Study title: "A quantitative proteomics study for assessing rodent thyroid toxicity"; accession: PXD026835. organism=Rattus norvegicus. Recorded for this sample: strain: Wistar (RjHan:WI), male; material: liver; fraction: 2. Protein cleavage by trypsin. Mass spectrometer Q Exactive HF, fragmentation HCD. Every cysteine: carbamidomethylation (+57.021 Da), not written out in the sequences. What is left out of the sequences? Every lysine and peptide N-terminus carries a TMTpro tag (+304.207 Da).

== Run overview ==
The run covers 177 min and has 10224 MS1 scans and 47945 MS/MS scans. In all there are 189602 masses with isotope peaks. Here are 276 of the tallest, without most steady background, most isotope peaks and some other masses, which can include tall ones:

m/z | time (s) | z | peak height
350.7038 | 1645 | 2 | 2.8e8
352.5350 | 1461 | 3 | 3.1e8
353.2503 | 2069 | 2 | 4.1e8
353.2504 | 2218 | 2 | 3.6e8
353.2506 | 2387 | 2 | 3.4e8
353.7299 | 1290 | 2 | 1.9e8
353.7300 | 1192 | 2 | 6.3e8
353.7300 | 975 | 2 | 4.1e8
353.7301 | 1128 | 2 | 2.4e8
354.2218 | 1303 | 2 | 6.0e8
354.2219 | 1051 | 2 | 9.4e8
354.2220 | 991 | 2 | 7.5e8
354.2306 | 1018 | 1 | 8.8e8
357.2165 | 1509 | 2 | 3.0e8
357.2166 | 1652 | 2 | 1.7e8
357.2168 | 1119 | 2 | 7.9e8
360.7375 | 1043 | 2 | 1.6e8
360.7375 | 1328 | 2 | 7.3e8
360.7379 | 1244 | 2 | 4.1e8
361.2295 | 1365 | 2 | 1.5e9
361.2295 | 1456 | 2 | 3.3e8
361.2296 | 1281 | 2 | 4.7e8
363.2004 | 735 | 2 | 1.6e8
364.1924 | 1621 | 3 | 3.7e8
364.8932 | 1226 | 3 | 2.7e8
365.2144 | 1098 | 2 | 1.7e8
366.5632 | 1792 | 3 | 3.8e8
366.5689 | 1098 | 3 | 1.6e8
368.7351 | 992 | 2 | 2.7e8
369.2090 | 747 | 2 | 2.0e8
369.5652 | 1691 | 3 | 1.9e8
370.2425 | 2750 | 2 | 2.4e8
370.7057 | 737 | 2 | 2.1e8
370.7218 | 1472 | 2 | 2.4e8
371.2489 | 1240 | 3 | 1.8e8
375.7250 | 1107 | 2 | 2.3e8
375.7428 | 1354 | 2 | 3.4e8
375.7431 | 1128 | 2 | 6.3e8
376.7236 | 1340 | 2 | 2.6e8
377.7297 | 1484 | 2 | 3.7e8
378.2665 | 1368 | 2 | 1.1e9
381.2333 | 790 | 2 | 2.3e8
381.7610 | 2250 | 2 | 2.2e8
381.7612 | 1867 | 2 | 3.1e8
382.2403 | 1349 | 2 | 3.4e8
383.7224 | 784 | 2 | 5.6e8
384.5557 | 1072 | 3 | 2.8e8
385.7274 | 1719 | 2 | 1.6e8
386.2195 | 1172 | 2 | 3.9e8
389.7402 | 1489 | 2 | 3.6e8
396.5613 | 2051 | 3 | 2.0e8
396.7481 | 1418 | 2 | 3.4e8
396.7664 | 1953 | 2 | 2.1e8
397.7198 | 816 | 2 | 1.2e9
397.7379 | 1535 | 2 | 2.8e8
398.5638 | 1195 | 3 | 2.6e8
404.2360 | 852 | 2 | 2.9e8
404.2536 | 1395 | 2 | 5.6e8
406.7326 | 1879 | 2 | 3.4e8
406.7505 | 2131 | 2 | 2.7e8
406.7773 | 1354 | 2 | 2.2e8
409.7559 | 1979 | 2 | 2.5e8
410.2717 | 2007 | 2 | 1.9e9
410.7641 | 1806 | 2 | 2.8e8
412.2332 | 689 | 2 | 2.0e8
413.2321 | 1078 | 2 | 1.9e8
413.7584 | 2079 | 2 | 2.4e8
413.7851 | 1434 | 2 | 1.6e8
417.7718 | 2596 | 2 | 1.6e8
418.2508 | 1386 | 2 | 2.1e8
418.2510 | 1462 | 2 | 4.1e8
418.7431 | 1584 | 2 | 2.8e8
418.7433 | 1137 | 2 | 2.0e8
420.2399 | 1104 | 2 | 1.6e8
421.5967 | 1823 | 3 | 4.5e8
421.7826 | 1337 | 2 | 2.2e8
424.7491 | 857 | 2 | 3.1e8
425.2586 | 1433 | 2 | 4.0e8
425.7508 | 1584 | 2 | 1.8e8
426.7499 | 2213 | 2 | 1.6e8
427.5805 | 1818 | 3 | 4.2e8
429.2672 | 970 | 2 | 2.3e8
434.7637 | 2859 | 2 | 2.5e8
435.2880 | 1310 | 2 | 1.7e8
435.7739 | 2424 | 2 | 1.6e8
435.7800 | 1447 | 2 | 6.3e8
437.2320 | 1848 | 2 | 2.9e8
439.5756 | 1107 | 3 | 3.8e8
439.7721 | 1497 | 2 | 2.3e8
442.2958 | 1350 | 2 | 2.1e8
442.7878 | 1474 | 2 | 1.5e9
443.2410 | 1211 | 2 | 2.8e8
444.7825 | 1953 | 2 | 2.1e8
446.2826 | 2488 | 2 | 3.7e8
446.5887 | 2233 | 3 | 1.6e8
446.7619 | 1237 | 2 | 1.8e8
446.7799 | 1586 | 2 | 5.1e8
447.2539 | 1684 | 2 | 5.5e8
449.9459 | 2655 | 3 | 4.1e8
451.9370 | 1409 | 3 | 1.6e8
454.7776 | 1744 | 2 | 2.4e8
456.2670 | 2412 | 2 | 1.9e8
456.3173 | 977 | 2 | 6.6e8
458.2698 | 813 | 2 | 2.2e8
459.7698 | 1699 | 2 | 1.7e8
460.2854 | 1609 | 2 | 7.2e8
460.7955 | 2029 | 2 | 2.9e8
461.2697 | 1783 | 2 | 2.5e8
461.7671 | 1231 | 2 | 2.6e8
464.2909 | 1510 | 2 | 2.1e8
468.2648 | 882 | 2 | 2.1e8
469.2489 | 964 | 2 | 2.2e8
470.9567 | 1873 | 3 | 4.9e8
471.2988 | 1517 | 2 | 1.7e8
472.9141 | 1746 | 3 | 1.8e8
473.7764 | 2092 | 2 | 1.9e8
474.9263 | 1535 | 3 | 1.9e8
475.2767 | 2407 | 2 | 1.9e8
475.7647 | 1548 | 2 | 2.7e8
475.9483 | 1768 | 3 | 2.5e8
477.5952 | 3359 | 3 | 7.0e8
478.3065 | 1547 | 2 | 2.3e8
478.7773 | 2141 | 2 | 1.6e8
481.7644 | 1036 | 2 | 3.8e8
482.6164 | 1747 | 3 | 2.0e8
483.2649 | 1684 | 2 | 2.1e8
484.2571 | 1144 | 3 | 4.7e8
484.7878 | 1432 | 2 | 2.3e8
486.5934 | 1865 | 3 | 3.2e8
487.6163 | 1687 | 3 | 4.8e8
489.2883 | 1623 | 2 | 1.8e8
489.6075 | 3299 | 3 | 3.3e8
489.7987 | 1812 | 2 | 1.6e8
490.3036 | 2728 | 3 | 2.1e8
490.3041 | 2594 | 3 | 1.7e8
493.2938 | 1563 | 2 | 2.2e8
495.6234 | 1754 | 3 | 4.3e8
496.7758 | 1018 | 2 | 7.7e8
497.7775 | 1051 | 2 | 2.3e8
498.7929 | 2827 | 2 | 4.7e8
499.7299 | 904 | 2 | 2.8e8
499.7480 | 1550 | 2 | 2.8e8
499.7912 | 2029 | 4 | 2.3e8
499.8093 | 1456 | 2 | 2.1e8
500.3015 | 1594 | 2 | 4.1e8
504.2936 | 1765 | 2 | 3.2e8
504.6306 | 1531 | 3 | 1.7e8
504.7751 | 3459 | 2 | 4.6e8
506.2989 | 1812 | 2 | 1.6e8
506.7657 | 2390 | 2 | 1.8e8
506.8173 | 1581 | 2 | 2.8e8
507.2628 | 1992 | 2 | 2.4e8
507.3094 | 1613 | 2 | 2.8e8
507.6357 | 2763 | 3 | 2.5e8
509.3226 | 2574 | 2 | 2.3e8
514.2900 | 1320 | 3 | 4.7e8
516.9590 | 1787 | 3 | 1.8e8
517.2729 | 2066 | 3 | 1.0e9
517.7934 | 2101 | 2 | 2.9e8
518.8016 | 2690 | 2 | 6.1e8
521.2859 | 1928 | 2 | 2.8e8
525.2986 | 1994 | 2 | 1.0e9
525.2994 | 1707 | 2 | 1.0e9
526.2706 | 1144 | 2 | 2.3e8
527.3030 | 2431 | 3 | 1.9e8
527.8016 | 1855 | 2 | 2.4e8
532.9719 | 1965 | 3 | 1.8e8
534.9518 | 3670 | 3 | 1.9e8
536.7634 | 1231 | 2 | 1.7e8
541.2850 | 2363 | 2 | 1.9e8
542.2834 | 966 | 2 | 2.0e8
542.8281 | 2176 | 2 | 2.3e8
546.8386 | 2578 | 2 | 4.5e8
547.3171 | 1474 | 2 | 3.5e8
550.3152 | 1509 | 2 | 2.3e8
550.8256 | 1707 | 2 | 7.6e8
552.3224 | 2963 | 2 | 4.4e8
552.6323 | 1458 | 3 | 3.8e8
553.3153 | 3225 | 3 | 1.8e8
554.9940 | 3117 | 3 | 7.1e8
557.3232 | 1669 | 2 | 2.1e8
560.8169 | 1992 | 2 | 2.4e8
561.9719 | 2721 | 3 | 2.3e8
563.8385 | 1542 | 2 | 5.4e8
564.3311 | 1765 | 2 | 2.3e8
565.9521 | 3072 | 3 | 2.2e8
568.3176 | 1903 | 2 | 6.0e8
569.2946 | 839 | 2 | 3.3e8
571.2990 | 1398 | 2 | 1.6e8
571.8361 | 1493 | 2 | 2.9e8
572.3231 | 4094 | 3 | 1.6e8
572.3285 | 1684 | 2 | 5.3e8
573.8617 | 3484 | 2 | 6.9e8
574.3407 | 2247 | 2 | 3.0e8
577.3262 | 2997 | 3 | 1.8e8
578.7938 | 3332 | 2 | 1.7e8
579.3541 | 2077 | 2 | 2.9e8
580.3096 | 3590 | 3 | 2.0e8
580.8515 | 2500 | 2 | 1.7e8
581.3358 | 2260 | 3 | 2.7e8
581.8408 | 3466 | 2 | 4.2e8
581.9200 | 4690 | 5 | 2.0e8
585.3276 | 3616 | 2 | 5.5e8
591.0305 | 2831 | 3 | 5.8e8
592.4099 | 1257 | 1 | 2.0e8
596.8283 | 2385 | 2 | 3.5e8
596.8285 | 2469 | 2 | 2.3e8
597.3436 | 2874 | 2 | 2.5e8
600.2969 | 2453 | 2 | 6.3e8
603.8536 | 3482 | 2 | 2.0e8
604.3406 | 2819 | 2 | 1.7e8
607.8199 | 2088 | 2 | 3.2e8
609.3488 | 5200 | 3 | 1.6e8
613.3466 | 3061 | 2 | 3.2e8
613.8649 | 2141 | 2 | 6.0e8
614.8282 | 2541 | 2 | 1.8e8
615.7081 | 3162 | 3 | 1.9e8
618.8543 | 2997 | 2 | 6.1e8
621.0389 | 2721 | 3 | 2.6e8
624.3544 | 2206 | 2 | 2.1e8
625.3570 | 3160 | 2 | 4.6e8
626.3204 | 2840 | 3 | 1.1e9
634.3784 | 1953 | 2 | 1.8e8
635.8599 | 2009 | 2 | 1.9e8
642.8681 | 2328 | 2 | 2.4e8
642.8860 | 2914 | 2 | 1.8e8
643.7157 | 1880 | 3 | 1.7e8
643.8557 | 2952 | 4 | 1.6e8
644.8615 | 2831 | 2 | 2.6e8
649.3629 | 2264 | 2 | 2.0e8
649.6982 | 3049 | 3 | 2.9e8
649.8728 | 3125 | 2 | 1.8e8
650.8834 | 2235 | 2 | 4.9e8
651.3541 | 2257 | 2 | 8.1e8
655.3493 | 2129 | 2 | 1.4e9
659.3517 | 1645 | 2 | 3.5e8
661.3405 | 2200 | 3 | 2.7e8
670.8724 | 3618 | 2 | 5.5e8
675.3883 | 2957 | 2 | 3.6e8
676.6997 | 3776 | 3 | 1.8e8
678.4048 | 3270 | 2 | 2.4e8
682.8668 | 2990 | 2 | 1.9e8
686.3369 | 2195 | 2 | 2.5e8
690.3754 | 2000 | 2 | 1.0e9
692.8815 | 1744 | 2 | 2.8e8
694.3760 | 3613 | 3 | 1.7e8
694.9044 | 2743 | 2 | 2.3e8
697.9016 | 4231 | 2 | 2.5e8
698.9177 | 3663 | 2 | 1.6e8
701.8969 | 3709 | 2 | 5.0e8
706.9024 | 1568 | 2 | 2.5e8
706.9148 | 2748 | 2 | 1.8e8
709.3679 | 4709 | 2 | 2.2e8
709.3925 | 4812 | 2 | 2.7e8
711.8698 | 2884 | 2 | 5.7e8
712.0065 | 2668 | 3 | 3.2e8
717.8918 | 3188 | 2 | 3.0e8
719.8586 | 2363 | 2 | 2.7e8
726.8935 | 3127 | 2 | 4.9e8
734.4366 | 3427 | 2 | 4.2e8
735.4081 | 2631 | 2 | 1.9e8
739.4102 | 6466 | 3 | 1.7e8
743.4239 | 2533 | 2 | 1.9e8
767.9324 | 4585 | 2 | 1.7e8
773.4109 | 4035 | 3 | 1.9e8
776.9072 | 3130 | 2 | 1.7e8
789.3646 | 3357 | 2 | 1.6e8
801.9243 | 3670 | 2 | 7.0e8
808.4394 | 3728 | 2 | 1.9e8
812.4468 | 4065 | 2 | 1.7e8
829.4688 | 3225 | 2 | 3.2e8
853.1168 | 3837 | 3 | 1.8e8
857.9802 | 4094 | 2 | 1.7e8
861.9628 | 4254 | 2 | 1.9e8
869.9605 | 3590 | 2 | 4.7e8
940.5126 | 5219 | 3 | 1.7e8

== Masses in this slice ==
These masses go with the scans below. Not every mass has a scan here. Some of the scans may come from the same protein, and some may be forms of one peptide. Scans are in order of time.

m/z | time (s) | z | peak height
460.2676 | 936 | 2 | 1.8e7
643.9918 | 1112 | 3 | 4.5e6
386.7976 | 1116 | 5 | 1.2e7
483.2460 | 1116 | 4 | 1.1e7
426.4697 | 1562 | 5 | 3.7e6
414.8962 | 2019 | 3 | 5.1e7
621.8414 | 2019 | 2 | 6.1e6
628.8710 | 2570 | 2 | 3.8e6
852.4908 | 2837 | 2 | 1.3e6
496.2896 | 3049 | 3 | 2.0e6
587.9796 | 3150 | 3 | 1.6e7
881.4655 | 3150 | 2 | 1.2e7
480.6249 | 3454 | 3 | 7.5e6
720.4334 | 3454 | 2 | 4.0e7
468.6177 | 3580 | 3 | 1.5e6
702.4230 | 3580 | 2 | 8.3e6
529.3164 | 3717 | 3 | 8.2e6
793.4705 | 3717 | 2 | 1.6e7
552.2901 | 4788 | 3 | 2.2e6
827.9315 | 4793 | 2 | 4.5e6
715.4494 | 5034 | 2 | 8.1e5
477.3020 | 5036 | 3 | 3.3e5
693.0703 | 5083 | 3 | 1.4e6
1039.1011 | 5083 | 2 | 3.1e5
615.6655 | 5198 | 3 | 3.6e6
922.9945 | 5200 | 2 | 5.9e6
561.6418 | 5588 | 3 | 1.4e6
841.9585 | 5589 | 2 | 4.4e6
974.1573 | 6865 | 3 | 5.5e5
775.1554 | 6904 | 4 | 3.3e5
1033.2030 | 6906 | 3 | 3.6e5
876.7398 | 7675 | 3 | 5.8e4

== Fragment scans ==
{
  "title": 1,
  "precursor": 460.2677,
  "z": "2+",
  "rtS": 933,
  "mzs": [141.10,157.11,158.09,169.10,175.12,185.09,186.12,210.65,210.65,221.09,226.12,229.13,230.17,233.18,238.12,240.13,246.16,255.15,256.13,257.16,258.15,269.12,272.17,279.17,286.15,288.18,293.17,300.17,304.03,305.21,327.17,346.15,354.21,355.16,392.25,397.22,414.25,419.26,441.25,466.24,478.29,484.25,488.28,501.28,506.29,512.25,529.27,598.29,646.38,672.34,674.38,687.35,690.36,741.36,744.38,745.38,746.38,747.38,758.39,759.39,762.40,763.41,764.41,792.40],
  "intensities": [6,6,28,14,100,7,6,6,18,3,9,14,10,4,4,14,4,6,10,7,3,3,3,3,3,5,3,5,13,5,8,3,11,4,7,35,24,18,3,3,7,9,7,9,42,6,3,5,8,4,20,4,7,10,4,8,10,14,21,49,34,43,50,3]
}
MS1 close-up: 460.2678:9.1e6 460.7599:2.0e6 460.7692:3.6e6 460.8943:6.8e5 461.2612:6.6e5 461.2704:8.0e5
What each peak is: nothing assigned
Best candidate: no confident match

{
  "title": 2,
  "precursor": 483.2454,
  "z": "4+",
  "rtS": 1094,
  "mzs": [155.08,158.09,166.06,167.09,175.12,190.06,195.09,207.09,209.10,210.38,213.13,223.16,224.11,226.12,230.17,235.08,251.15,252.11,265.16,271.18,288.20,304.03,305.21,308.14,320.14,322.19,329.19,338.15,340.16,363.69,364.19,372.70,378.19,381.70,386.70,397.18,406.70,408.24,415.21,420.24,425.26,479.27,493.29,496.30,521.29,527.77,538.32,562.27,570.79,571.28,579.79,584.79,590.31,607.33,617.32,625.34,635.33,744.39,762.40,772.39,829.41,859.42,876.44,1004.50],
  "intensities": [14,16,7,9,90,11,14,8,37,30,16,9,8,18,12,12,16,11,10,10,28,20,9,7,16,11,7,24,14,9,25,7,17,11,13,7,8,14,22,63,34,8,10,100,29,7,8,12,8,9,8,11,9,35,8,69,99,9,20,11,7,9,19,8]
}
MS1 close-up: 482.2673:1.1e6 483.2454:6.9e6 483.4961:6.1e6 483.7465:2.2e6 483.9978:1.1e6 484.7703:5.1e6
What each peak is:
- int GP, 155.08
- y1-NH3, 158.09
- int HG-CO, 167.09
- y1, 175.12
- int HG, 195.09
- int AH, 209.10
- y3^2+, 213.13
- int HL-CO, 223.16
- int NH-CO, 224.11
- int PQ, 226.12
- int HL, 251.15
- int NH, 252.11
- y2-NH3, 271.18
- y2, 288.20
- whole tag, 305.21
- int HEA-H2O, 320.14
- int AHL, 322.19
- int HEA, 338.15
- int PQN, 340.16
- y6-H2O^2+, 372.70
- b4-NH3^2+, 378.19
- y6^2+, 381.70
- b4^2+, 386.70
- int GPQN, 397.18
- b5-NH3^2+, 406.70
- y3-NH3, 408.24
- b5^2+, 415.21
- b1, 420.24
- y3, 425.26
- y4-NH3, 479.27
- a2, 493.29
- y4, 496.30
- b2, 521.29
- b7^2+, 527.77
- y10-H2O^2+, 570.79
- y10-NH3^2+, 571.28
- y10^2+, 579.79
- b8^2+, 584.79
- a3, 607.33
- b3-H2O, 617.32
- y5, 625.34
- b3, 635.33
- y6-H2O, 744.39
- y6, 762.40
- b4, 772.39
- b5, 829.41
- y7-NH3, 859.42
- y7, 876.44
- y8, 1004.50
Best candidate: DTNHGPQNHEAHLR 0.99
From: Cytosolic 10-formyltetrahydrofolate dehydrogenase (Aldh1l1, P28037)

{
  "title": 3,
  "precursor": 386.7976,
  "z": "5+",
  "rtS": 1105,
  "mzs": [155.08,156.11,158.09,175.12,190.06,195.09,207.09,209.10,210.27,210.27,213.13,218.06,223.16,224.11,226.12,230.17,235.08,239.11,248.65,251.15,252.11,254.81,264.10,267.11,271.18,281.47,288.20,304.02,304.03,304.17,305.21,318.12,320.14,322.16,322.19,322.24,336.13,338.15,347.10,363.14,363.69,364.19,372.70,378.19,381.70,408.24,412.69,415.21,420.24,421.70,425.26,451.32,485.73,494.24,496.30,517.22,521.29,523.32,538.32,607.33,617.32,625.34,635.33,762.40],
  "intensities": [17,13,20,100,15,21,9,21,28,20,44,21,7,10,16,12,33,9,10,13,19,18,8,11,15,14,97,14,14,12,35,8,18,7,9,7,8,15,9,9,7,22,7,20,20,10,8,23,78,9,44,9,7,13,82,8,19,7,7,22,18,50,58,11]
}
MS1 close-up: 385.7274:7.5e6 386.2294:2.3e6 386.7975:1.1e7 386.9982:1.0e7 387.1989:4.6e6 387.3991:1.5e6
The same neutral mass as scan 2, in a different charge state and at about the same time. The peaks in common include scan 2's y1, y2, y3, y3^2+, y4, y5, y6 and y6^2+.
What each peak is:
- int GP, 155.08
- y1-NH3, 158.09
- y1, 175.12
- int HG, 195.09
- int AH, 209.10
- y3^2+, 213.13
- int HL-CO, 223.16
- int PQ, 226.12
- int HE-CO, 239.11
- y4^2+, 248.65
- int HL, 251.15
- int NH, 252.11
- y6^3+, 254.81
- int HE, 267.11
- y2-NH3, 271.18
- y2, 288.20
- y5-H2O^2+, 304.17
- whole tag, 305.21
- int HEA-H2O, 320.14
- int AHL, 322.19
- int HEA, 338.15
- y6-H2O^2+, 372.70
- b4-NH3^2+, 378.19
- y6^2+, 381.70
- y3-NH3, 408.24
- b5^2+, 415.21
- b1, 420.24
- y3, 425.26
- y8-NH3^2+, 494.24
- y4, 496.30
- b2, 521.29
- a3, 607.33
- b3-H2O, 617.32
- y5, 625.34
- b3, 635.33
- y6, 762.40
Best candidate: DTNHGPQNHEAHLR 0.99
From: Cytosolic 10-formyltetrahydrofolate dehydrogenase (Aldh1l1, P28037)

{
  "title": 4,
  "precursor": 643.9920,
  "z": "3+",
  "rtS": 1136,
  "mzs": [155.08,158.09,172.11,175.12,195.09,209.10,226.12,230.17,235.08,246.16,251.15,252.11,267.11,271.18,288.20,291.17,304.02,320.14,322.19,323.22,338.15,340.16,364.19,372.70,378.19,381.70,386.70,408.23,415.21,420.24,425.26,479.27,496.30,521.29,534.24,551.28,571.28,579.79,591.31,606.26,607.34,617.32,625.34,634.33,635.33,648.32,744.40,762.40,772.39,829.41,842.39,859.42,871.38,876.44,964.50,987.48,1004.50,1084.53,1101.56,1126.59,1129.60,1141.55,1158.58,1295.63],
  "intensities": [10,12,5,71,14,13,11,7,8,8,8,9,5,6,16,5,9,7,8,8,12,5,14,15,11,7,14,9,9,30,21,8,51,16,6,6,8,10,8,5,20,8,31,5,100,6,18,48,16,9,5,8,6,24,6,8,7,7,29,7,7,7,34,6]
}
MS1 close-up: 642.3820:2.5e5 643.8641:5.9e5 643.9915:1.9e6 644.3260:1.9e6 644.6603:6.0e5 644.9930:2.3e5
Same neutral mass as scan 2, at another charge. The peaks in common include scan 2's y3, y4, y5, y6, y6^2+, y7, y8 and y10^2+.
What each peak is:
- int GP, 155.08
- y1-NH3, 158.09
- y1, 175.12
- int HG, 195.09
- int AH, 209.10
- int PQ, 226.12
- int HL, 251.15
- int NH, 252.11
- int HE, 267.11
- y2-NH3, 271.18
- y2, 288.20
- int HEA-H2O, 320.14
- int AHL, 322.19
- int HEA, 338.15
- int PQN, 340.16
- y6-H2O^2+, 372.70
- b4-NH3^2+, 378.19
- y6^2+, 381.70
- b4^2+, 386.70
- y3-NH3, 408.23
- b5^2+, 415.21
- b1, 420.24
- y3, 425.26
- y4-NH3, 479.27
- y4, 496.30
- b2, 521.29
- y9^2+, 551.28
- y10-NH3^2+, 571.28
- y10^2+, 579.79
- int PQNHE, 606.26
- a3, 607.34
- b3-H2O, 617.32
- y5, 625.34
- b3, 635.33
- y11^2+, 648.32
- y6-H2O, 744.40
- y6, 762.40
- b4, 772.39
- b5, 829.41
- y7-NH3, 859.42
- y7, 876.44
- y8-NH3, 987.48
- y8, 1004.50
- y9-NH3, 1084.53
- y9, 1101.56
- y10-NH3, 1141.55
- y10, 1158.58
- y11, 1295.63
Best candidate: DTNHGPQNHEAHLR 0.99
From: Cytosolic 10-formyltetrahydrofolate dehydrogenase (Aldh1l1, P28037)

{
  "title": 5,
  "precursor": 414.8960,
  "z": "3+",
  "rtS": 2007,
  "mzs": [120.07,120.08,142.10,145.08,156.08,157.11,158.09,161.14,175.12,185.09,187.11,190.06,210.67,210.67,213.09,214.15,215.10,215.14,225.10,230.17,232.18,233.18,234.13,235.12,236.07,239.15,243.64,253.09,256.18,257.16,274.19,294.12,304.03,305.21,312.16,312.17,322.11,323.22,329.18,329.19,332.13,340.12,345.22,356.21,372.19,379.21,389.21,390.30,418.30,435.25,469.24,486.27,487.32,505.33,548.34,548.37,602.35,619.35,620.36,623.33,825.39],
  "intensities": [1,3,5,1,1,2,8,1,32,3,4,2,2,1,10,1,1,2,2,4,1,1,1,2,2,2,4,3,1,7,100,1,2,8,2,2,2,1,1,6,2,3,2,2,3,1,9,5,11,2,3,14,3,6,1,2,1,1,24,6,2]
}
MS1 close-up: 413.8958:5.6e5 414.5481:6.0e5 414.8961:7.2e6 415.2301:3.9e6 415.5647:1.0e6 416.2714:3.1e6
What each peak is:
- y1-H2O, 157.11
- y1-NH3, 158.09
- y1, 175.12
- int PD-CO, 185.09
- int DV-CO, 187.11
- int PD, 213.09
- int DV, 215.10
- int DH-CO, 225.10
- int HP, 235.12
- y4^2+, 243.64
- int DH, 253.09
- y2-H2O, 256.18
- y2-NH3, 257.16
- y2, 274.19
- whole tag, 305.21
- int PDV, 312.16
- y5^2+, 312.17
- int SDH-H2O, 322.11
- int SDH, 340.12
- y3-NH3, 372.19
- b4^2+, 379.21
- y3, 389.21
- a1, 390.30
- b1, 418.30
- y4-NH3, 469.24
- y4, 486.27
- b2-H2O, 487.32
- b2, 505.33
- b3-H2O, 602.35
- b3, 620.36
- y5, 623.33
- y7, 825.39
Best candidate: LSDHPDVR 0.99
From: Cytosolic 10-formyltetrahydrofolate dehydrogenase (Aldh1l1, P28037)

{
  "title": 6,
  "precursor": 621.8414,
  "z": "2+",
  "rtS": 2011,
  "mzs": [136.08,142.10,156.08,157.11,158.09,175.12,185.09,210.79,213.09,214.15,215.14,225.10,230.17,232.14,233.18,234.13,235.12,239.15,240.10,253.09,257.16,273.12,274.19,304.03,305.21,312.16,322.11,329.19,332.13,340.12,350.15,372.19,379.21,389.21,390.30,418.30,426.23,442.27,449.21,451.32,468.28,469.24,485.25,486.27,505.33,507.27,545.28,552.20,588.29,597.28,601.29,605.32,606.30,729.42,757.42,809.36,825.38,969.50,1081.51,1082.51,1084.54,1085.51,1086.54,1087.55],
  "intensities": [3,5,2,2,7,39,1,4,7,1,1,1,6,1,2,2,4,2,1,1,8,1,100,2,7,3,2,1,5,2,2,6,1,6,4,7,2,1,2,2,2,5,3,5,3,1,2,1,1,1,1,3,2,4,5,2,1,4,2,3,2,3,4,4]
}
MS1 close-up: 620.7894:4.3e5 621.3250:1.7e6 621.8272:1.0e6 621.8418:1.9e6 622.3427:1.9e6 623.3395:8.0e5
The same neutral mass as scan 5, at another charge and at about the same time. Recurring here: that scan's b1, b2, b4^2+, y1, y2, y3, y4 and y7.
What each peak is:
- y1-H2O, 157.11
- y1-NH3, 158.09
- y1, 175.12
- int PD-CO, 185.09
- int PD, 213.09
- int DH-CO, 225.10
- int HP, 235.12
- int DH, 253.09
- y2-NH3, 257.16
- y2, 274.19
- whole tag, 305.21
- int PDV, 312.16
- int SDH-H2O, 322.11
- int SDH, 340.12
- int DHP, 350.15
- y3-NH3, 372.19
- b4^2+, 379.21
- y3, 389.21
- a1, 390.30
- b1, 418.30
- int HPDV, 449.21
- y4-NH3, 469.24
- b6^2+, 485.25
- y4, 486.27
- b2, 505.33
- y5-H2O, 605.32
- y5-NH3, 606.30
- a4, 729.42
- b4, 757.42
- y7, 825.38
- b6, 969.50
Best candidate: LSDHPDVR 0.99
From: Cytosolic 10-formyltetrahydrofolate dehydrogenase (Aldh1l1, P28037)

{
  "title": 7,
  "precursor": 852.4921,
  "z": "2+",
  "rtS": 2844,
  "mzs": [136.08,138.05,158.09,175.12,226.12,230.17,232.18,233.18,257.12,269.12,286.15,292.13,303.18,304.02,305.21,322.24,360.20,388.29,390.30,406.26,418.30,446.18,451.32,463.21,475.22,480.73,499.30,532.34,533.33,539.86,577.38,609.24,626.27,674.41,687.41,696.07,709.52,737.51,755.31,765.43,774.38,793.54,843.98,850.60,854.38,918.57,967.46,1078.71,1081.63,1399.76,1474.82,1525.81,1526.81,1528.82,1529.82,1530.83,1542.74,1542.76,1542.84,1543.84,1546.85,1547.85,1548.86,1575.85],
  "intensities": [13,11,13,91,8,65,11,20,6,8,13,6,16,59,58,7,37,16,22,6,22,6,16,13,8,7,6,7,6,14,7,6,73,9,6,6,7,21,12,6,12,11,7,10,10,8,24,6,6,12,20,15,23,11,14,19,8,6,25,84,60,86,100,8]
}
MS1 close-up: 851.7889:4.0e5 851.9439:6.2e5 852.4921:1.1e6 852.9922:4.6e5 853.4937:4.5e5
What each peak is:
- Y immonium, 136.08
- y1-NH3, 158.09
- y1, 175.12
- y2-NH3, 286.15
- y2, 303.18
- whole tag, 305.21
- y3-NH3, 446.18
- y3, 463.21
- b4^2+, 539.86
- y4-NH3, 609.24
- y4, 626.27
- a1, 709.52
- b1, 737.51
- y5, 755.31
- b7^2+, 765.43
- p-NH3^2+, 843.98
- b2, 850.60
- y6, 854.38
- y7, 967.46
- b4, 1078.71
Best candidate: KLVEYCQR 0.99
From: Cytosolic 10-formyltetrahydrofolate dehydrogenase (Aldh1l1, P28037)

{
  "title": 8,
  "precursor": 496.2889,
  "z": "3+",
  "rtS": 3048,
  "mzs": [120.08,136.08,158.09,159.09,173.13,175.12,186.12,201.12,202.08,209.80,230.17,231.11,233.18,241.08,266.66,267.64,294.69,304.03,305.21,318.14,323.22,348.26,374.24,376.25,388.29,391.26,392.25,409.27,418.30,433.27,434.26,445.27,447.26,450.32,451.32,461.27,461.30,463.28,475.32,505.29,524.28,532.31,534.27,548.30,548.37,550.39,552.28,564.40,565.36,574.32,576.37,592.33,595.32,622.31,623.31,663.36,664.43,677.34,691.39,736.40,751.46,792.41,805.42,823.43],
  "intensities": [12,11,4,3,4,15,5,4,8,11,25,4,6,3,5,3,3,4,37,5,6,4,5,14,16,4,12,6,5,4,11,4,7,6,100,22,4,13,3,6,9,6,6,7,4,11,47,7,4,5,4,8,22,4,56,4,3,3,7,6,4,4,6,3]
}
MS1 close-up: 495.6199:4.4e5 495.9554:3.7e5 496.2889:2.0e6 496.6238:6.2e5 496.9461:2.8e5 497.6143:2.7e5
What each peak is:
- int LS-CO, 173.13
- int LS, 201.12
- int SN, 202.08
- whole tag, 305.21
- b1, 392.25
- y1, 451.32
- a2, 524.28
- b2-H2O, 534.27
- y2, 550.39
- b2, 552.28
- a3, 595.32
- b3, 623.31
- y3, 664.43
- b4, 736.40
- y4, 751.46
- b5-H2O, 805.42
- b5, 823.43
Best candidate: SCALSNVK 0.99
From: Cytosolic 10-formyltetrahydrofolate dehydrogenase (Aldh1l1, P28037)

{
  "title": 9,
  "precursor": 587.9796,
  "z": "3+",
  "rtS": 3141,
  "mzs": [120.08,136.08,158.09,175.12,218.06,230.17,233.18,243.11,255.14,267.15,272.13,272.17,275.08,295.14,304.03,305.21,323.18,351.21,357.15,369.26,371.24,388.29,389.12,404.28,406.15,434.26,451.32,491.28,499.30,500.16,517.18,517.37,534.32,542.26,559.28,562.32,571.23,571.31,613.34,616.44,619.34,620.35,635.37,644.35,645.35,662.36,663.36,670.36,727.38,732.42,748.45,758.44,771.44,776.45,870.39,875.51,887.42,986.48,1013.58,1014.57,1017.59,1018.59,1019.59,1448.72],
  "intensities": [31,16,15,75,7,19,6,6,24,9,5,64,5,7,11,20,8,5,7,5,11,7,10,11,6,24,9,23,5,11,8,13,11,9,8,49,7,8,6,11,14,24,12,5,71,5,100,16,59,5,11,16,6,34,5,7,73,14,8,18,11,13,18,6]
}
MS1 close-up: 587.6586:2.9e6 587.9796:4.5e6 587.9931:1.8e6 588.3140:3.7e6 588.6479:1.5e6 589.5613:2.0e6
What each peak is:
- y1-NH3, 158.09
- y1, 175.12
- int CG, 218.06
- int NQ, 243.11
- y2-NH3, 255.14
- y2, 272.17
- int CGG, 275.08
- whole tag, 305.21
- int GGNQ, 357.15
- y3, 371.24
- int CGGN, 389.12
- b1, 434.26
- b2, 491.28
- y4, 499.30
- a3, 534.32
- b3, 562.32
- y5, 613.34
- a4, 635.37
- b4-H2O, 645.35
- b4, 663.36
- y6, 670.36
- y7, 727.38
- a5, 748.45
- b5-H2O, 758.44
- b5, 776.45
- y8-NH3, 870.39
- b6, 875.51
- y8, 887.42
- y9, 986.48
Best candidate: EGATLVCGGNQVPR 0.99
From: Cytosolic 10-formyltetrahydrofolate dehydrogenase (Aldh1l1, P28037)

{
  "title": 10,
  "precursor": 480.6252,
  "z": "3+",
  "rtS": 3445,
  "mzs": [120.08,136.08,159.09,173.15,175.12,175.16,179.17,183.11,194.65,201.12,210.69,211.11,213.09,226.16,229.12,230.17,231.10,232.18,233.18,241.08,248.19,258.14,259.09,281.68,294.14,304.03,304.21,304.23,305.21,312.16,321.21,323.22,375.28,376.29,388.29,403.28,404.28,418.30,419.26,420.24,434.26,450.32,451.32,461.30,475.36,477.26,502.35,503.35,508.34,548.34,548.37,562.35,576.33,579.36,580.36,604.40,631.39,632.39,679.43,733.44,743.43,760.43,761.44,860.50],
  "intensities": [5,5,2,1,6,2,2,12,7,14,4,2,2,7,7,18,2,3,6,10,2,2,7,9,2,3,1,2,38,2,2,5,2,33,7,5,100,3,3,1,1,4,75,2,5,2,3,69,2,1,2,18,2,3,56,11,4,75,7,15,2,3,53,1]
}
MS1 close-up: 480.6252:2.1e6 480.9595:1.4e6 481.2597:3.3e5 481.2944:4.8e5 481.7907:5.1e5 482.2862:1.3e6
What each peak is:
- int VE-CO, 201.12
- int VE-H2O, 211.11
- y1^2+, 226.16
- int VE, 229.12
- int EE-CO, 231.10
- int EE-H2O, 241.08
- int EE, 259.09
- y2-H2O^2+, 281.68
- whole tag, 305.21
- a1, 376.29
- b1, 404.28
- y1, 451.32
- a2, 475.36
- b2, 503.35
- y2-H2O, 562.35
- y2, 580.36
- a3, 604.40
- b3, 632.39
- y3, 679.43
- a4, 733.44
- b4-H2O, 743.43
- b4, 761.44
- b5, 860.50
Best candidate: VVEEVEK 0.99
From: Cytosolic 10-formyltetrahydrofolate dehydrogenase (Aldh1l1, P28037)

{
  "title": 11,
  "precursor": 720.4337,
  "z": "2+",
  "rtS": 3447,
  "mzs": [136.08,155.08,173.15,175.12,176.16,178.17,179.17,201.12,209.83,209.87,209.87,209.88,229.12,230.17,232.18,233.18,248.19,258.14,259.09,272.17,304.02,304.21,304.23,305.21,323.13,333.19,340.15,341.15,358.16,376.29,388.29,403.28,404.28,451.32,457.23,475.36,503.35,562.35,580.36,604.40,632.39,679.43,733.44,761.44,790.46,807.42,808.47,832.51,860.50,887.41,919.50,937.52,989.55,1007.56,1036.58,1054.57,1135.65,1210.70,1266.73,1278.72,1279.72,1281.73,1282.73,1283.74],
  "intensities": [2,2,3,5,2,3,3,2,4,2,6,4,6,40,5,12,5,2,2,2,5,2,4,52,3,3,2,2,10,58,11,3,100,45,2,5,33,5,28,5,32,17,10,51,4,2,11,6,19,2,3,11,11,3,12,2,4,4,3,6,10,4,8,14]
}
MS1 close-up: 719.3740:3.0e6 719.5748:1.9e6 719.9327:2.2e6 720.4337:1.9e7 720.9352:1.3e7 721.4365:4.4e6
The same neutral mass as scan 10, at another charge and at about the same time. The peaks in common include that scan's b1, b2, b3, b4, b5, y1, y2 and y3.
What each peak is:
- int VE-CO, 201.12
- int VE, 229.12
- int EE, 259.09
- whole tag, 305.21
- int VEE-H2O, 340.15
- int VEE, 358.16
- a1, 376.29
- b1, 404.28
- y1, 451.32
- int VEEV, 457.23
- a2, 475.36
- b2, 503.35
- y2-H2O, 562.35
- y2, 580.36
- a3, 604.40
- b3, 632.39
- y3, 679.43
- a4, 733.44
- b4, 761.44
- y4-H2O, 790.46
- y4, 808.47
- a5, 832.51
- b5, 860.50
- y5-H2O, 919.50
- y5, 937.52
- b6, 989.55
- y6, 1036.58
Best candidate: VVEEVEK 0.99
From: Cytosolic 10-formyltetrahydrofolate dehydrogenase (Aldh1l1, P28037)

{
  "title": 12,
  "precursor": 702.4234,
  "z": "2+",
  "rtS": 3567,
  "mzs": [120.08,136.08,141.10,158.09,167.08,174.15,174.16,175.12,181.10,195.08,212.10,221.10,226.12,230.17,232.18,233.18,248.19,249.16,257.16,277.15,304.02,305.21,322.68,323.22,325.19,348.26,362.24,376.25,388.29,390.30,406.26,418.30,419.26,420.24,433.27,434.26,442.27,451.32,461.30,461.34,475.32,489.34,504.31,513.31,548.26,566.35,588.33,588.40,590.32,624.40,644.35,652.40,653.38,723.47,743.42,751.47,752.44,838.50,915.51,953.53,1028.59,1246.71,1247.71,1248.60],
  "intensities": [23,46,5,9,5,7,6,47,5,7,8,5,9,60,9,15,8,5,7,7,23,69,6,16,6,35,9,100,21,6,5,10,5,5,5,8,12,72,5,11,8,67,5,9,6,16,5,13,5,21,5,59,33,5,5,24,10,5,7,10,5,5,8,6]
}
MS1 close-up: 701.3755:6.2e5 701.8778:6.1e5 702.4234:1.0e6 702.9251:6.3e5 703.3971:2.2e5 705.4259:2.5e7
What each peak is:
- Y immonium, 136.08
- int LY-CO, 249.16
- int LY, 277.15
- whole tag, 305.21
- a1, 348.26
- b1, 376.25
- y1, 451.32
- a2, 461.34
- b2, 489.34
- y2, 566.35
- a3, 624.40
- b3, 652.40
- y3, 653.38
- a4, 723.47
- b4, 751.47
- y4, 752.44
- b5, 838.50
- y5, 915.51
- b6, 953.53
- y6, 1028.59
Best candidate: ALYVSDK 0.99
From: Cytosolic 10-formyltetrahydrofolate dehydrogenase (Aldh1l1, P28037)

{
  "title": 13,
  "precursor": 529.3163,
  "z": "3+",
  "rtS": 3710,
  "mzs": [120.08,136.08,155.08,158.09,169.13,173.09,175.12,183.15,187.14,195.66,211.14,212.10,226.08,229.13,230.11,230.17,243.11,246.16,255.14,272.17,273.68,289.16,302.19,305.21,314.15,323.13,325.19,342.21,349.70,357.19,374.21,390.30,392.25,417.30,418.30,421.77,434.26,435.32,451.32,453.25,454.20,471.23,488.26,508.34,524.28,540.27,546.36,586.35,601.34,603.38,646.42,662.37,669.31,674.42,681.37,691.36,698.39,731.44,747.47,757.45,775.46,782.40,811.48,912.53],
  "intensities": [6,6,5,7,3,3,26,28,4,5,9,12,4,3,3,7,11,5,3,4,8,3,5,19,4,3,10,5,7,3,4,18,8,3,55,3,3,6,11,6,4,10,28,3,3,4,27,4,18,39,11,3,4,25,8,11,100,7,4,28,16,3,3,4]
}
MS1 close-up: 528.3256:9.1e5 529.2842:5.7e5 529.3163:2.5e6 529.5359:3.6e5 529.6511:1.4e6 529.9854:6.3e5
What each peak is:
- int AT-H2O, 155.08
- y1-NH3, 158.09
- int AT, 173.09
- y1, 175.12
- int IP-CO, 183.15
- int IP, 211.14
- int GAT-H2O, 212.10
- y2-NH3, 229.13
- int GAT, 230.11
- int NQ, 243.11
- y2, 246.16
- whole tag, 305.21
- int NQA, 314.15
- int PIN, 325.19
- y6^2+, 349.70
- y3-NH3, 357.19
- y3, 374.21
- a1, 390.30
- b1, 418.30
- int PINQ, 453.25
- y4-NH3, 471.23
- y4, 488.26
- int PINQA, 524.28
- b2, 546.36
- b3-NH3, 586.35
- y5, 601.34
- b3, 603.38
- a4, 646.42
- b4, 674.42
- y6-NH3, 681.37
- y6, 698.39
- a5, 747.47
- b5-H2O, 757.45
- b5, 775.46
- y7, 811.48
- y8, 912.53
Best candidate: IQGATIPINQAR 0.99
From: Cytosolic 10-formyltetrahydrofolate dehydrogenase (Aldh1l1, P28037)

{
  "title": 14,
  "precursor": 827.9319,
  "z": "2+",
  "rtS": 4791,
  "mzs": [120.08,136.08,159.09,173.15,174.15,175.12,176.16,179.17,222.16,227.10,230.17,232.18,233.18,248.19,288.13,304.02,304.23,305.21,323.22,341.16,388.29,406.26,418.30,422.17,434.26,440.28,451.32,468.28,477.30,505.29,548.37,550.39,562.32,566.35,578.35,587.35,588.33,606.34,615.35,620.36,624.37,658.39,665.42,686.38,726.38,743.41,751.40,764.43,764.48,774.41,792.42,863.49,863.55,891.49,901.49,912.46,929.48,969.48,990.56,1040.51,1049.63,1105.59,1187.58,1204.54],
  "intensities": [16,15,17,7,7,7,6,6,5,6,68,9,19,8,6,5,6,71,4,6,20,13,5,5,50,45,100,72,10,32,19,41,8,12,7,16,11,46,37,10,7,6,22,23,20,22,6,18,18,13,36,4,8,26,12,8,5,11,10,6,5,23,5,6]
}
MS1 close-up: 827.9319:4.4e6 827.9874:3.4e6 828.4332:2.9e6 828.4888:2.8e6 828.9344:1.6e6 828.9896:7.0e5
What each peak is:
- F immonium, 120.08
- Y immonium, 136.08
- W immonium, 159.09
- whole tag, 305.21
- a1, 440.28
- y1, 451.32
- b1, 468.28
- y2, 566.35
- a2, 587.35
- b2, 615.35
- a3, 658.39
- b3, 686.38
- y3, 726.38
- b4, 743.41
- a5, 901.49
- y4, 912.46
- b5, 929.48
- y5, 969.48
- y6, 1040.51
- y7, 1187.58
- b7, 1204.54
Best candidate: YFAGWCDK 0.99
From: Cytosolic 10-formyltetrahydrofolate dehydrogenase (Aldh1l1, P28037)
Probably co-isolated: EATWVVDVK (2+, m/z 827.99): b2 505.29, y2 550.39, b3 606.34, y3 665.42, y4 764.48, b4 792.42, y5 863.55, b5 891.49, b6 990.56, y6 1049.63, b7 1105.59

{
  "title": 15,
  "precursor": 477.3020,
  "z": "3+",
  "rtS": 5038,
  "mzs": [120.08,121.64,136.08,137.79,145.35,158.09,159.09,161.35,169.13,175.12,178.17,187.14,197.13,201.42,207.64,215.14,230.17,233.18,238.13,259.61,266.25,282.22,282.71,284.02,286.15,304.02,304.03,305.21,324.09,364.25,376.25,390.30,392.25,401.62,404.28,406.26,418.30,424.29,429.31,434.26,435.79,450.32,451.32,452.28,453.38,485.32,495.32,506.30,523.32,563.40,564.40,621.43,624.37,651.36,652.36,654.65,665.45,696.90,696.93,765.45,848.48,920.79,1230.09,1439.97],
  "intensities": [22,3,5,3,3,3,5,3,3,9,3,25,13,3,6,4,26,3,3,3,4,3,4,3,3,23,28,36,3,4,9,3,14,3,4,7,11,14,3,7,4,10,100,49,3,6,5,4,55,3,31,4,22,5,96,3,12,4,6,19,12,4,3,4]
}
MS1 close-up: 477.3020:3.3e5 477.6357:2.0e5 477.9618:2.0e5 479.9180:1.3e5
What each peak is:
- F immonium, 120.08
- int LT-CO, 187.14
- int LT-H2O, 197.13
- int LT, 215.14
- y2^2+, 282.71
- whole tag, 305.21
- a1, 424.29
- y1, 451.32
- b1, 452.28
- a2, 495.32
- b2, 523.32
- y2, 564.40
- a3, 624.37
- b3, 652.36
- y3, 665.45
- b4, 765.45
- b5-H2O, 848.48
Best candidate: FAELTLK 0.95
From: Cytosolic 10-formyltetrahydrofolate dehydrogenase (Aldh1l1, P28037)

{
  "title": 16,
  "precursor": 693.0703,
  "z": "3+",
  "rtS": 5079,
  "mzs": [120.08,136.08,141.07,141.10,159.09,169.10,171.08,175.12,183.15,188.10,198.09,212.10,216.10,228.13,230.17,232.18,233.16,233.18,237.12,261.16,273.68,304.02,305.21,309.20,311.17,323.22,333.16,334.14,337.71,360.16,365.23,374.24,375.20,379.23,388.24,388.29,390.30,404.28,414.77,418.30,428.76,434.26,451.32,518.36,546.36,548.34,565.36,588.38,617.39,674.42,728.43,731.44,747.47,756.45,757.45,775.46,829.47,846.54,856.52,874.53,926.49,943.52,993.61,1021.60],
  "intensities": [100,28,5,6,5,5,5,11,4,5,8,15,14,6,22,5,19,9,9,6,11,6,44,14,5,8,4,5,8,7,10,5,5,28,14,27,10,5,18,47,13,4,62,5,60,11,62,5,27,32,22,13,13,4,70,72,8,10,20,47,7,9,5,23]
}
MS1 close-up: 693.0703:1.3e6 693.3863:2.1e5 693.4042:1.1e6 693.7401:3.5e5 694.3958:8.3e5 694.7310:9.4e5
What each peak is:
- F immonium, 120.08
- Y immonium, 136.08
- int NT-CO, 188.10
- int NT-H2O, 198.09
- int NT, 216.10
- int IN, 228.13
- int FI-CO, 233.16
- int FI, 261.16
- whole tag, 305.21
- int FIN, 375.20
- a1, 390.30
- b1, 418.30
- y1, 451.32
- a2, 518.36
- b2, 546.36
- y2-NH3, 548.34
- y2, 565.36
- b3, 617.39
- b4, 674.42
- y3, 728.43
- a5, 747.47
- b5-H2O, 757.45
- b5, 775.46
- y4, 829.47
- a6, 846.54
- b6-H2O, 856.52
- b6, 874.53
- y5-NH3, 926.49
- y5, 943.52
- a7, 993.61
- b7, 1021.60
Best candidate: LQAGTVFINTYNK 0.99
From: Cytosolic 10-formyltetrahydrofolate dehydrogenase (Aldh1l1, P28037)

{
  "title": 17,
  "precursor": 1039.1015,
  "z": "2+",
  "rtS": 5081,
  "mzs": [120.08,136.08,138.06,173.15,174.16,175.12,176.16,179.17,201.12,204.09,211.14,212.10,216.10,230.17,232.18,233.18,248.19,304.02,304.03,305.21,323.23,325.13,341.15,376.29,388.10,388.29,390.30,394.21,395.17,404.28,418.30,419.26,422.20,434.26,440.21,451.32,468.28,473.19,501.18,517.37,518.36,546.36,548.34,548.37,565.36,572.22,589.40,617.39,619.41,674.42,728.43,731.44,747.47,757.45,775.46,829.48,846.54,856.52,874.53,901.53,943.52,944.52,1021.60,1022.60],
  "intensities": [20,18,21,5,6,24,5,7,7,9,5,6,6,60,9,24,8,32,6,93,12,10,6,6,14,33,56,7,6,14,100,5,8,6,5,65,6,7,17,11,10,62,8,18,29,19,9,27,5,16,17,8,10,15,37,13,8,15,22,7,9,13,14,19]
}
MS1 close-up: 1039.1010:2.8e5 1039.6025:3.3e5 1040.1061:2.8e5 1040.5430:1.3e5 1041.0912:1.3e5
The same neutral mass as scan 16, at another charge and at about the same time. Recurring here: scan 16's b5, b6, b7, y1, y2, y3, y4 and y5.
What each peak is:
- F immonium, 120.08
- Y immonium, 136.08
- int TV, 201.12
- int NT, 216.10
- whole tag, 305.21
- a1, 390.30
- b1, 418.30
- y1, 451.32
- a2, 518.36
- b2, 546.36
- y2-NH3, 548.34
- y2, 565.36
- a3, 589.40
- b3, 617.39
- b4, 674.42
- y3, 728.43
- a5, 747.47
- b5-H2O, 757.45
- b5, 775.46
- y4, 829.48
- a6, 846.54
- b6-H2O, 856.52
- b6, 874.53
- y5, 943.52
- b7, 1021.60
Best candidate: LQAGTVFINTYNK 0.99
From: Cytosolic 10-formyltetrahydrofolate dehydrogenase (Aldh1l1, P28037)

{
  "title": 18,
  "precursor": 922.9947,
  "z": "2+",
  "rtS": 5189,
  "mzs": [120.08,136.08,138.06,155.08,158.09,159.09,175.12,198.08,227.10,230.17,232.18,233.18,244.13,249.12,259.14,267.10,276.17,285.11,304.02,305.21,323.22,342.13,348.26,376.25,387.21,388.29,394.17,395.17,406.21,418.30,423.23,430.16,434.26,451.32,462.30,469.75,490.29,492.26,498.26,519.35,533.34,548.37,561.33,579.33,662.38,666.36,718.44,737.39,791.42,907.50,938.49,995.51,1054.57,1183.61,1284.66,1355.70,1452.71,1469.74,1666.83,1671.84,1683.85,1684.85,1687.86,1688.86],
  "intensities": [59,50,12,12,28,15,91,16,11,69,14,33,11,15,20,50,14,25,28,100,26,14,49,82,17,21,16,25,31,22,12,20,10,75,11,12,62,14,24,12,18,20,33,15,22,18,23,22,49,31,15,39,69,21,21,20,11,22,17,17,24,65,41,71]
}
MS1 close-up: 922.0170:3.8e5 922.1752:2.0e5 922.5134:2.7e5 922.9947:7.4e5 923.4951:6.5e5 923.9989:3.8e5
What each peak is:
- F immonium, 120.08
- y1-NH3, 158.09
- y1, 175.12
- int SGV, 244.13
- int FT, 249.12
- y2-NH3, 259.14
- y2, 276.17
- whole tag, 305.21
- a1, 348.26
- b1, 376.25
- y3-NH3, 406.21
- y3, 423.23
- a2, 462.30
- b2, 490.29
- a3, 533.34
- b3, 561.33
- y5, 579.33
- b4, 662.38
- y6, 666.36
- y7, 737.39
- b5, 791.42
- y9, 907.50
- b6, 938.49
- b7, 995.51
- y10, 1054.57
- y11, 1183.61
- y12, 1284.66
- y13, 1355.70
- y14-NH3, 1452.71
- y14, 1469.74
Best candidate: ANATEFGLASGVFTR 0.99
From: Cytosolic 10-formyltetrahydrofolate dehydrogenase (Aldh1l1, P28037)

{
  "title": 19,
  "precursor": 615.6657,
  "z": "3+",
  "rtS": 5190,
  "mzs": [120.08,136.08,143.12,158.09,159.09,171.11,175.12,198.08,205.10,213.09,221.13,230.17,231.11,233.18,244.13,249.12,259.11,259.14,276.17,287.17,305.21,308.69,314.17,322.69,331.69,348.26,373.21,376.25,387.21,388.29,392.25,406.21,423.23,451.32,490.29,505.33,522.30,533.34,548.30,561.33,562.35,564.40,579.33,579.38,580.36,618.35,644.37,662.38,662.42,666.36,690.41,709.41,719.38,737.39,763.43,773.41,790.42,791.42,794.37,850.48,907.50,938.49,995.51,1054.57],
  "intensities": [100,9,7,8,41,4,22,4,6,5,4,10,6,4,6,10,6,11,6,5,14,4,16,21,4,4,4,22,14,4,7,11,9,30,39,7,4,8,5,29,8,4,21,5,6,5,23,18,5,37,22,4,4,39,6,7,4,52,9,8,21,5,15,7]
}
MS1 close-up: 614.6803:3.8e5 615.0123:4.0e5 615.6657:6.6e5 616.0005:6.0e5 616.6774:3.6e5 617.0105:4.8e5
The same neutral mass as scan 18, in a different charge state and at about the same time. Recurring here: that scan's y1, y2, y3, y5, y6, y7, y9 and y10.
What each peak is:
- F immonium, 120.08
- int GL-CO, 143.12
- y1-NH3, 158.09
- int GL, 171.11
- y1, 175.12
- int FG, 205.10
- int FT-CO, 221.13
- int FT-H2O, 231.11
- int SGV, 244.13
- int FT, 249.12
- y2-NH3, 259.14
- y2, 276.17
- whole tag, 305.21
- a1, 348.26
- b1, 376.25
- y3-NH3, 406.21
- y3, 423.23
- b2, 490.29
- y4, 522.30
- a3, 533.34
- b3, 561.33
- y5, 579.33
- b4-H2O, 644.37
- b4, 662.38
- y6, 666.36
- y7-H2O, 719.38
- y7, 737.39
- a5, 763.43
- b5-H2O, 773.41
- b5, 791.42
- y8, 850.48
- y9, 907.50
- b6, 938.49
- b7, 995.51
- y10, 1054.57
Best candidate: ANATEFGLASGVFTR 0.99
From: Cytosolic 10-formyltetrahydrofolate dehydrogenase (Aldh1l1, P28037)

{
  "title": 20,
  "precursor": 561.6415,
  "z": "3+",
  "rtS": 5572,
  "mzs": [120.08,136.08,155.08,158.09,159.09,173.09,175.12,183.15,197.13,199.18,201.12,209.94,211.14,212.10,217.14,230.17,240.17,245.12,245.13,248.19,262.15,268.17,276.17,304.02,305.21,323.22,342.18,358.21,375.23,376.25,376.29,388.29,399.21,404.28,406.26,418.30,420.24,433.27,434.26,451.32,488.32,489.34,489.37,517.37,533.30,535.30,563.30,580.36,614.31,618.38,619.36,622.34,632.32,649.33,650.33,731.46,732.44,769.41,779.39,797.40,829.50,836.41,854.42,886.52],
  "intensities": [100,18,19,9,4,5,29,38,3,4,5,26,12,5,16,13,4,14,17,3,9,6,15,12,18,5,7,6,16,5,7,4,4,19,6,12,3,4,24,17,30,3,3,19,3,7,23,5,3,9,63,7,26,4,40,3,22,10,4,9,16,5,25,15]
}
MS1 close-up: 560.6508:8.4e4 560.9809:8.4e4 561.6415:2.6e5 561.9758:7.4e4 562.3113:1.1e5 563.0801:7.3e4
What each peak is:
- F immonium, 120.08
- int GP, 155.08
- y1-NH3, 158.09
- y1, 175.12
- int PI-CO, 183.15
- int IS, 201.12
- int PI, 211.14
- int IM-CO, 217.14
- y2-NH3, 245.12
- int IM, 245.13
- y2, 262.15
- int GPI, 268.17
- whole tag, 305.21
- int PIM, 342.18
- y3-NH3, 358.21
- y3, 375.23
- int GPIM, 399.21
- a1, 406.26
- b1, 434.26
- y4, 488.32
- a2, 535.30
- b2, 563.30
- y5, 619.36
- a3, 622.34
- b3-H2O, 632.32
- b3, 650.33
- y6, 732.44
- a4, 769.41
- b4-H2O, 779.39
- b4, 797.40
- y7, 829.50
- b5-H2O, 836.41
- b5, 854.42
- y8, 886.52
Best candidate: EESFGPIMIISR 0.99
From: Cytosolic 10-formyltetrahydrofolate dehydrogenase (Aldh1l1, P28037)

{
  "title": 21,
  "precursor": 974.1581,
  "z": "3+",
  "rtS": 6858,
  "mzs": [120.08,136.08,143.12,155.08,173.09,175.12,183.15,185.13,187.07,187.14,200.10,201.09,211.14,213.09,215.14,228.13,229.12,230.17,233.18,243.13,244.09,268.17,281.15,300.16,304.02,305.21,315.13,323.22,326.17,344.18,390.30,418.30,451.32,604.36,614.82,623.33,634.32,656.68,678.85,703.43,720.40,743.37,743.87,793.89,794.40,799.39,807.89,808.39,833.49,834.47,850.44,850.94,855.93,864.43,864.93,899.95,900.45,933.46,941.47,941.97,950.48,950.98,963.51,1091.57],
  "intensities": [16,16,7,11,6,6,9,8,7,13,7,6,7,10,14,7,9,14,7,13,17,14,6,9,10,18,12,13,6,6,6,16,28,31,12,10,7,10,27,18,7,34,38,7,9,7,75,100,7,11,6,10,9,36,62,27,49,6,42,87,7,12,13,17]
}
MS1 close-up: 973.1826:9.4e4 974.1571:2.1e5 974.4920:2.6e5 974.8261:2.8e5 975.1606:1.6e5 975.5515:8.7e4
What each peak is:
- Y immonium, 136.08
- int AT-H2O, 155.08
- int AT, 173.09
- int LA, 185.13
- int AD, 187.07
- int TI-CO, 187.14
- int AGA, 200.10
- int EA, 201.09
- int TI, 215.14
- int GAV, 228.13
- int LD, 229.12
- int EL, 243.13
- int DAG, 244.09
- y2, 281.15
- int ALD, 300.16
- whole tag, 305.21
- int DAGA, 315.13
- int TIE-H2O, 326.17
- int TIE, 344.18
- a1, 390.30
- b1, 418.30
- b3, 604.36
- b8^2+, 614.82
- b9^2+, 678.85
- b4, 703.43
- b10^2+, 743.37
- b10^2+ 13C, 743.87
- b11^2+, 807.89
- b11^2+ 13C, 808.39
- b5, 834.47
- b12^2+, 864.43
- b12^2+ 13C, 864.93
- b13^2+, 899.95
- b13^2+ 13C, 900.45
- b14-H2O^2+, 941.47
- b14-H2O^2+ 13C, 941.97
- b14^2+, 950.48
- b14^2+ 13C, 950.98
- b6, 963.51
- b7, 1091.57
Best candidate: LADVMEQHQEELATIEALDAGAVY 0.99
From: Cytosolic 10-formyltetrahydrofolate dehydrogenase (Aldh1l1, P28037)

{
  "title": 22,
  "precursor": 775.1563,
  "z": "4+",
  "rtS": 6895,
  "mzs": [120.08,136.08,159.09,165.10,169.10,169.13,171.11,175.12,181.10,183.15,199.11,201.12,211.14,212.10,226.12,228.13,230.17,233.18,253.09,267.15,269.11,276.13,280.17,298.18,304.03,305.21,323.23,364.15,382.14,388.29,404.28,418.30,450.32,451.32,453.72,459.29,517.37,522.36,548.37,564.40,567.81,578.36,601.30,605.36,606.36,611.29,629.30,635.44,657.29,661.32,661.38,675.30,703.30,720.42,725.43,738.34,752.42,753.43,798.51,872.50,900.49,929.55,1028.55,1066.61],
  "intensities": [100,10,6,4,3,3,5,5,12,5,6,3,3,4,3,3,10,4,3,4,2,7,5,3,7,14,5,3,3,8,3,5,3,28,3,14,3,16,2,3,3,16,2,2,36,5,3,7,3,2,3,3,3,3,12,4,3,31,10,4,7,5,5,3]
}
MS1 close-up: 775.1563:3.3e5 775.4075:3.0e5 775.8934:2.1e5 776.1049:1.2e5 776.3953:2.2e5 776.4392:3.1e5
What each peak is:
- F immonium, 120.08
- Y immonium, 136.08
- int PT-CO, 171.11
- int PT-H2O, 181.10
- int PT, 199.11
- int TV, 201.12
- int QP, 226.12
- int DH, 253.09
- int HM, 269.11
- int FQ, 276.13
- int PTV-H2O, 280.17
- int PTV, 298.18
- whole tag, 305.21
- int FTD, 364.15
- int EDH, 382.14
- y1, 451.32
- b2, 459.29
- y2, 522.36
- a3, 578.36
- b3, 606.36
- y3, 635.44
- int PTVFTD, 661.32
- a4, 725.43
- b4, 753.43
- y4, 798.51
- a5, 872.50
- b5, 900.49
- y5, 929.55
- b6, 1028.55
- y6, 1066.61
Best candidate: PGFFFQPTVFTDVEDHMYIAK 0.99
From: Cytosolic 10-formyltetrahydrofolate dehydrogenase (Aldh1l1, P28037)

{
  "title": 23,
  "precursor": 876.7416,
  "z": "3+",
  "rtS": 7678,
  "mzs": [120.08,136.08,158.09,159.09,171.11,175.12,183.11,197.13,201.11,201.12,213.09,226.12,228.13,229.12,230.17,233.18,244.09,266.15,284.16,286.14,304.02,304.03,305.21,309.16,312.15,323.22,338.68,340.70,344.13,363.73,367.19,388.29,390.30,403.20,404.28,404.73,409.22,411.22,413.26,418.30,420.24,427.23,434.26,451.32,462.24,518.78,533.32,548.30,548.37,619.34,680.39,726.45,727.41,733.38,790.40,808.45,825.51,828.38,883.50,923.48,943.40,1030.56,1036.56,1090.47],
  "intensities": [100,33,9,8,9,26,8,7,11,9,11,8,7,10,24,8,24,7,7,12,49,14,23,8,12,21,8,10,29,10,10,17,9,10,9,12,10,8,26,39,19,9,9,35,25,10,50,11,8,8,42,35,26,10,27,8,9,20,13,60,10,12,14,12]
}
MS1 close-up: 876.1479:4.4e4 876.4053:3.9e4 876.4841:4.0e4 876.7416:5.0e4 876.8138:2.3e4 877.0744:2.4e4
What each peak is: nothing assigned
Best candidate: unknown

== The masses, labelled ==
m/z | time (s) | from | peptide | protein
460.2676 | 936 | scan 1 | unknown | -
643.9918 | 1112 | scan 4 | DTNHGPQNHEAHLR | Aldh1l1
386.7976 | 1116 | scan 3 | DTNHGPQNHEAHLR | Aldh1l1
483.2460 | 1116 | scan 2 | DTNHGPQNHEAHLR | Aldh1l1
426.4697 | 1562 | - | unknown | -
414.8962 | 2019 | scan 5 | LSDHPDVR | Aldh1l1
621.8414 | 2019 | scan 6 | LSDHPDVR | Aldh1l1
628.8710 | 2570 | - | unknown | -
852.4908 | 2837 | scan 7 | KLVEYCQR | Aldh1l1
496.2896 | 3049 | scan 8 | SCALSNVK | Aldh1l1
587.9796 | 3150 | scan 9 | EGATLVCGGNQVPR | Aldh1l1
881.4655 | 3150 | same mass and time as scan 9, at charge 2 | EGATLVCGGNQVPR | Aldh1l1
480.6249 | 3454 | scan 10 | VVEEVEK | Aldh1l1
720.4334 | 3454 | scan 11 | VVEEVEK | Aldh1l1
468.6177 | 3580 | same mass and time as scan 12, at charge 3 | ALYVSDK | Aldh1l1
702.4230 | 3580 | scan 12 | ALYVSDK | Aldh1l1
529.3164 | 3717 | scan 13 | IQGATIPINQAR | Aldh1l1
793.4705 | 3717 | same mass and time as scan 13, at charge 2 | IQGATIPINQAR | Aldh1l1
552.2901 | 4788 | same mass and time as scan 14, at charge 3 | YFAGWCDK | Aldh1l1
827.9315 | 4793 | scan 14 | YFAGWCDK | Aldh1l1
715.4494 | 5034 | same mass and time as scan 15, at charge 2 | FAELTLK | Aldh1l1
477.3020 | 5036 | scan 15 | FAELTLK | Aldh1l1
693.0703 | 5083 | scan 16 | LQAGTVFINTYNK | Aldh1l1
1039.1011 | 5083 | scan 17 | LQAGTVFINTYNK | Aldh1l1
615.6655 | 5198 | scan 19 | ANATEFGLASGVFTR | Aldh1l1
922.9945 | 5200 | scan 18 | ANATEFGLASGVFTR | Aldh1l1
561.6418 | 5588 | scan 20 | EESFGPIMIISR | Aldh1l1
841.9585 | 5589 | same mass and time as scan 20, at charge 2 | EESFGPIMIISR | Aldh1l1
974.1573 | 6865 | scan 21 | LADVMEQHQEELATIEALDAGAVY | Aldh1l1
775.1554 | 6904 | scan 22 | PGFFFQPTVFTDVEDHMYIAK | Aldh1l1
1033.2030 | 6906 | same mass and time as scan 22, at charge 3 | PGFFFQPTVFTDVEDHMYIAK | Aldh1l1
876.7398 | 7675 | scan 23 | unknown | -

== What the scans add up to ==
- Scans 2, 3, 4, 5, 6, 7, 8, 9, 10, 11, 12, 13, 14, 15, 16, 17, 18, 19, 20, 21 and 22: 15 peptides of Cytosolic 10-formyltetrahydrofolate dehydrogenase (Aldh1l1, P28037). These scans cover residues 492-515, 532-551, 609-615, 637-644, 661-668, 727-733, 743-764, 768-814, 827-841 and 846-865 of its 902 residues.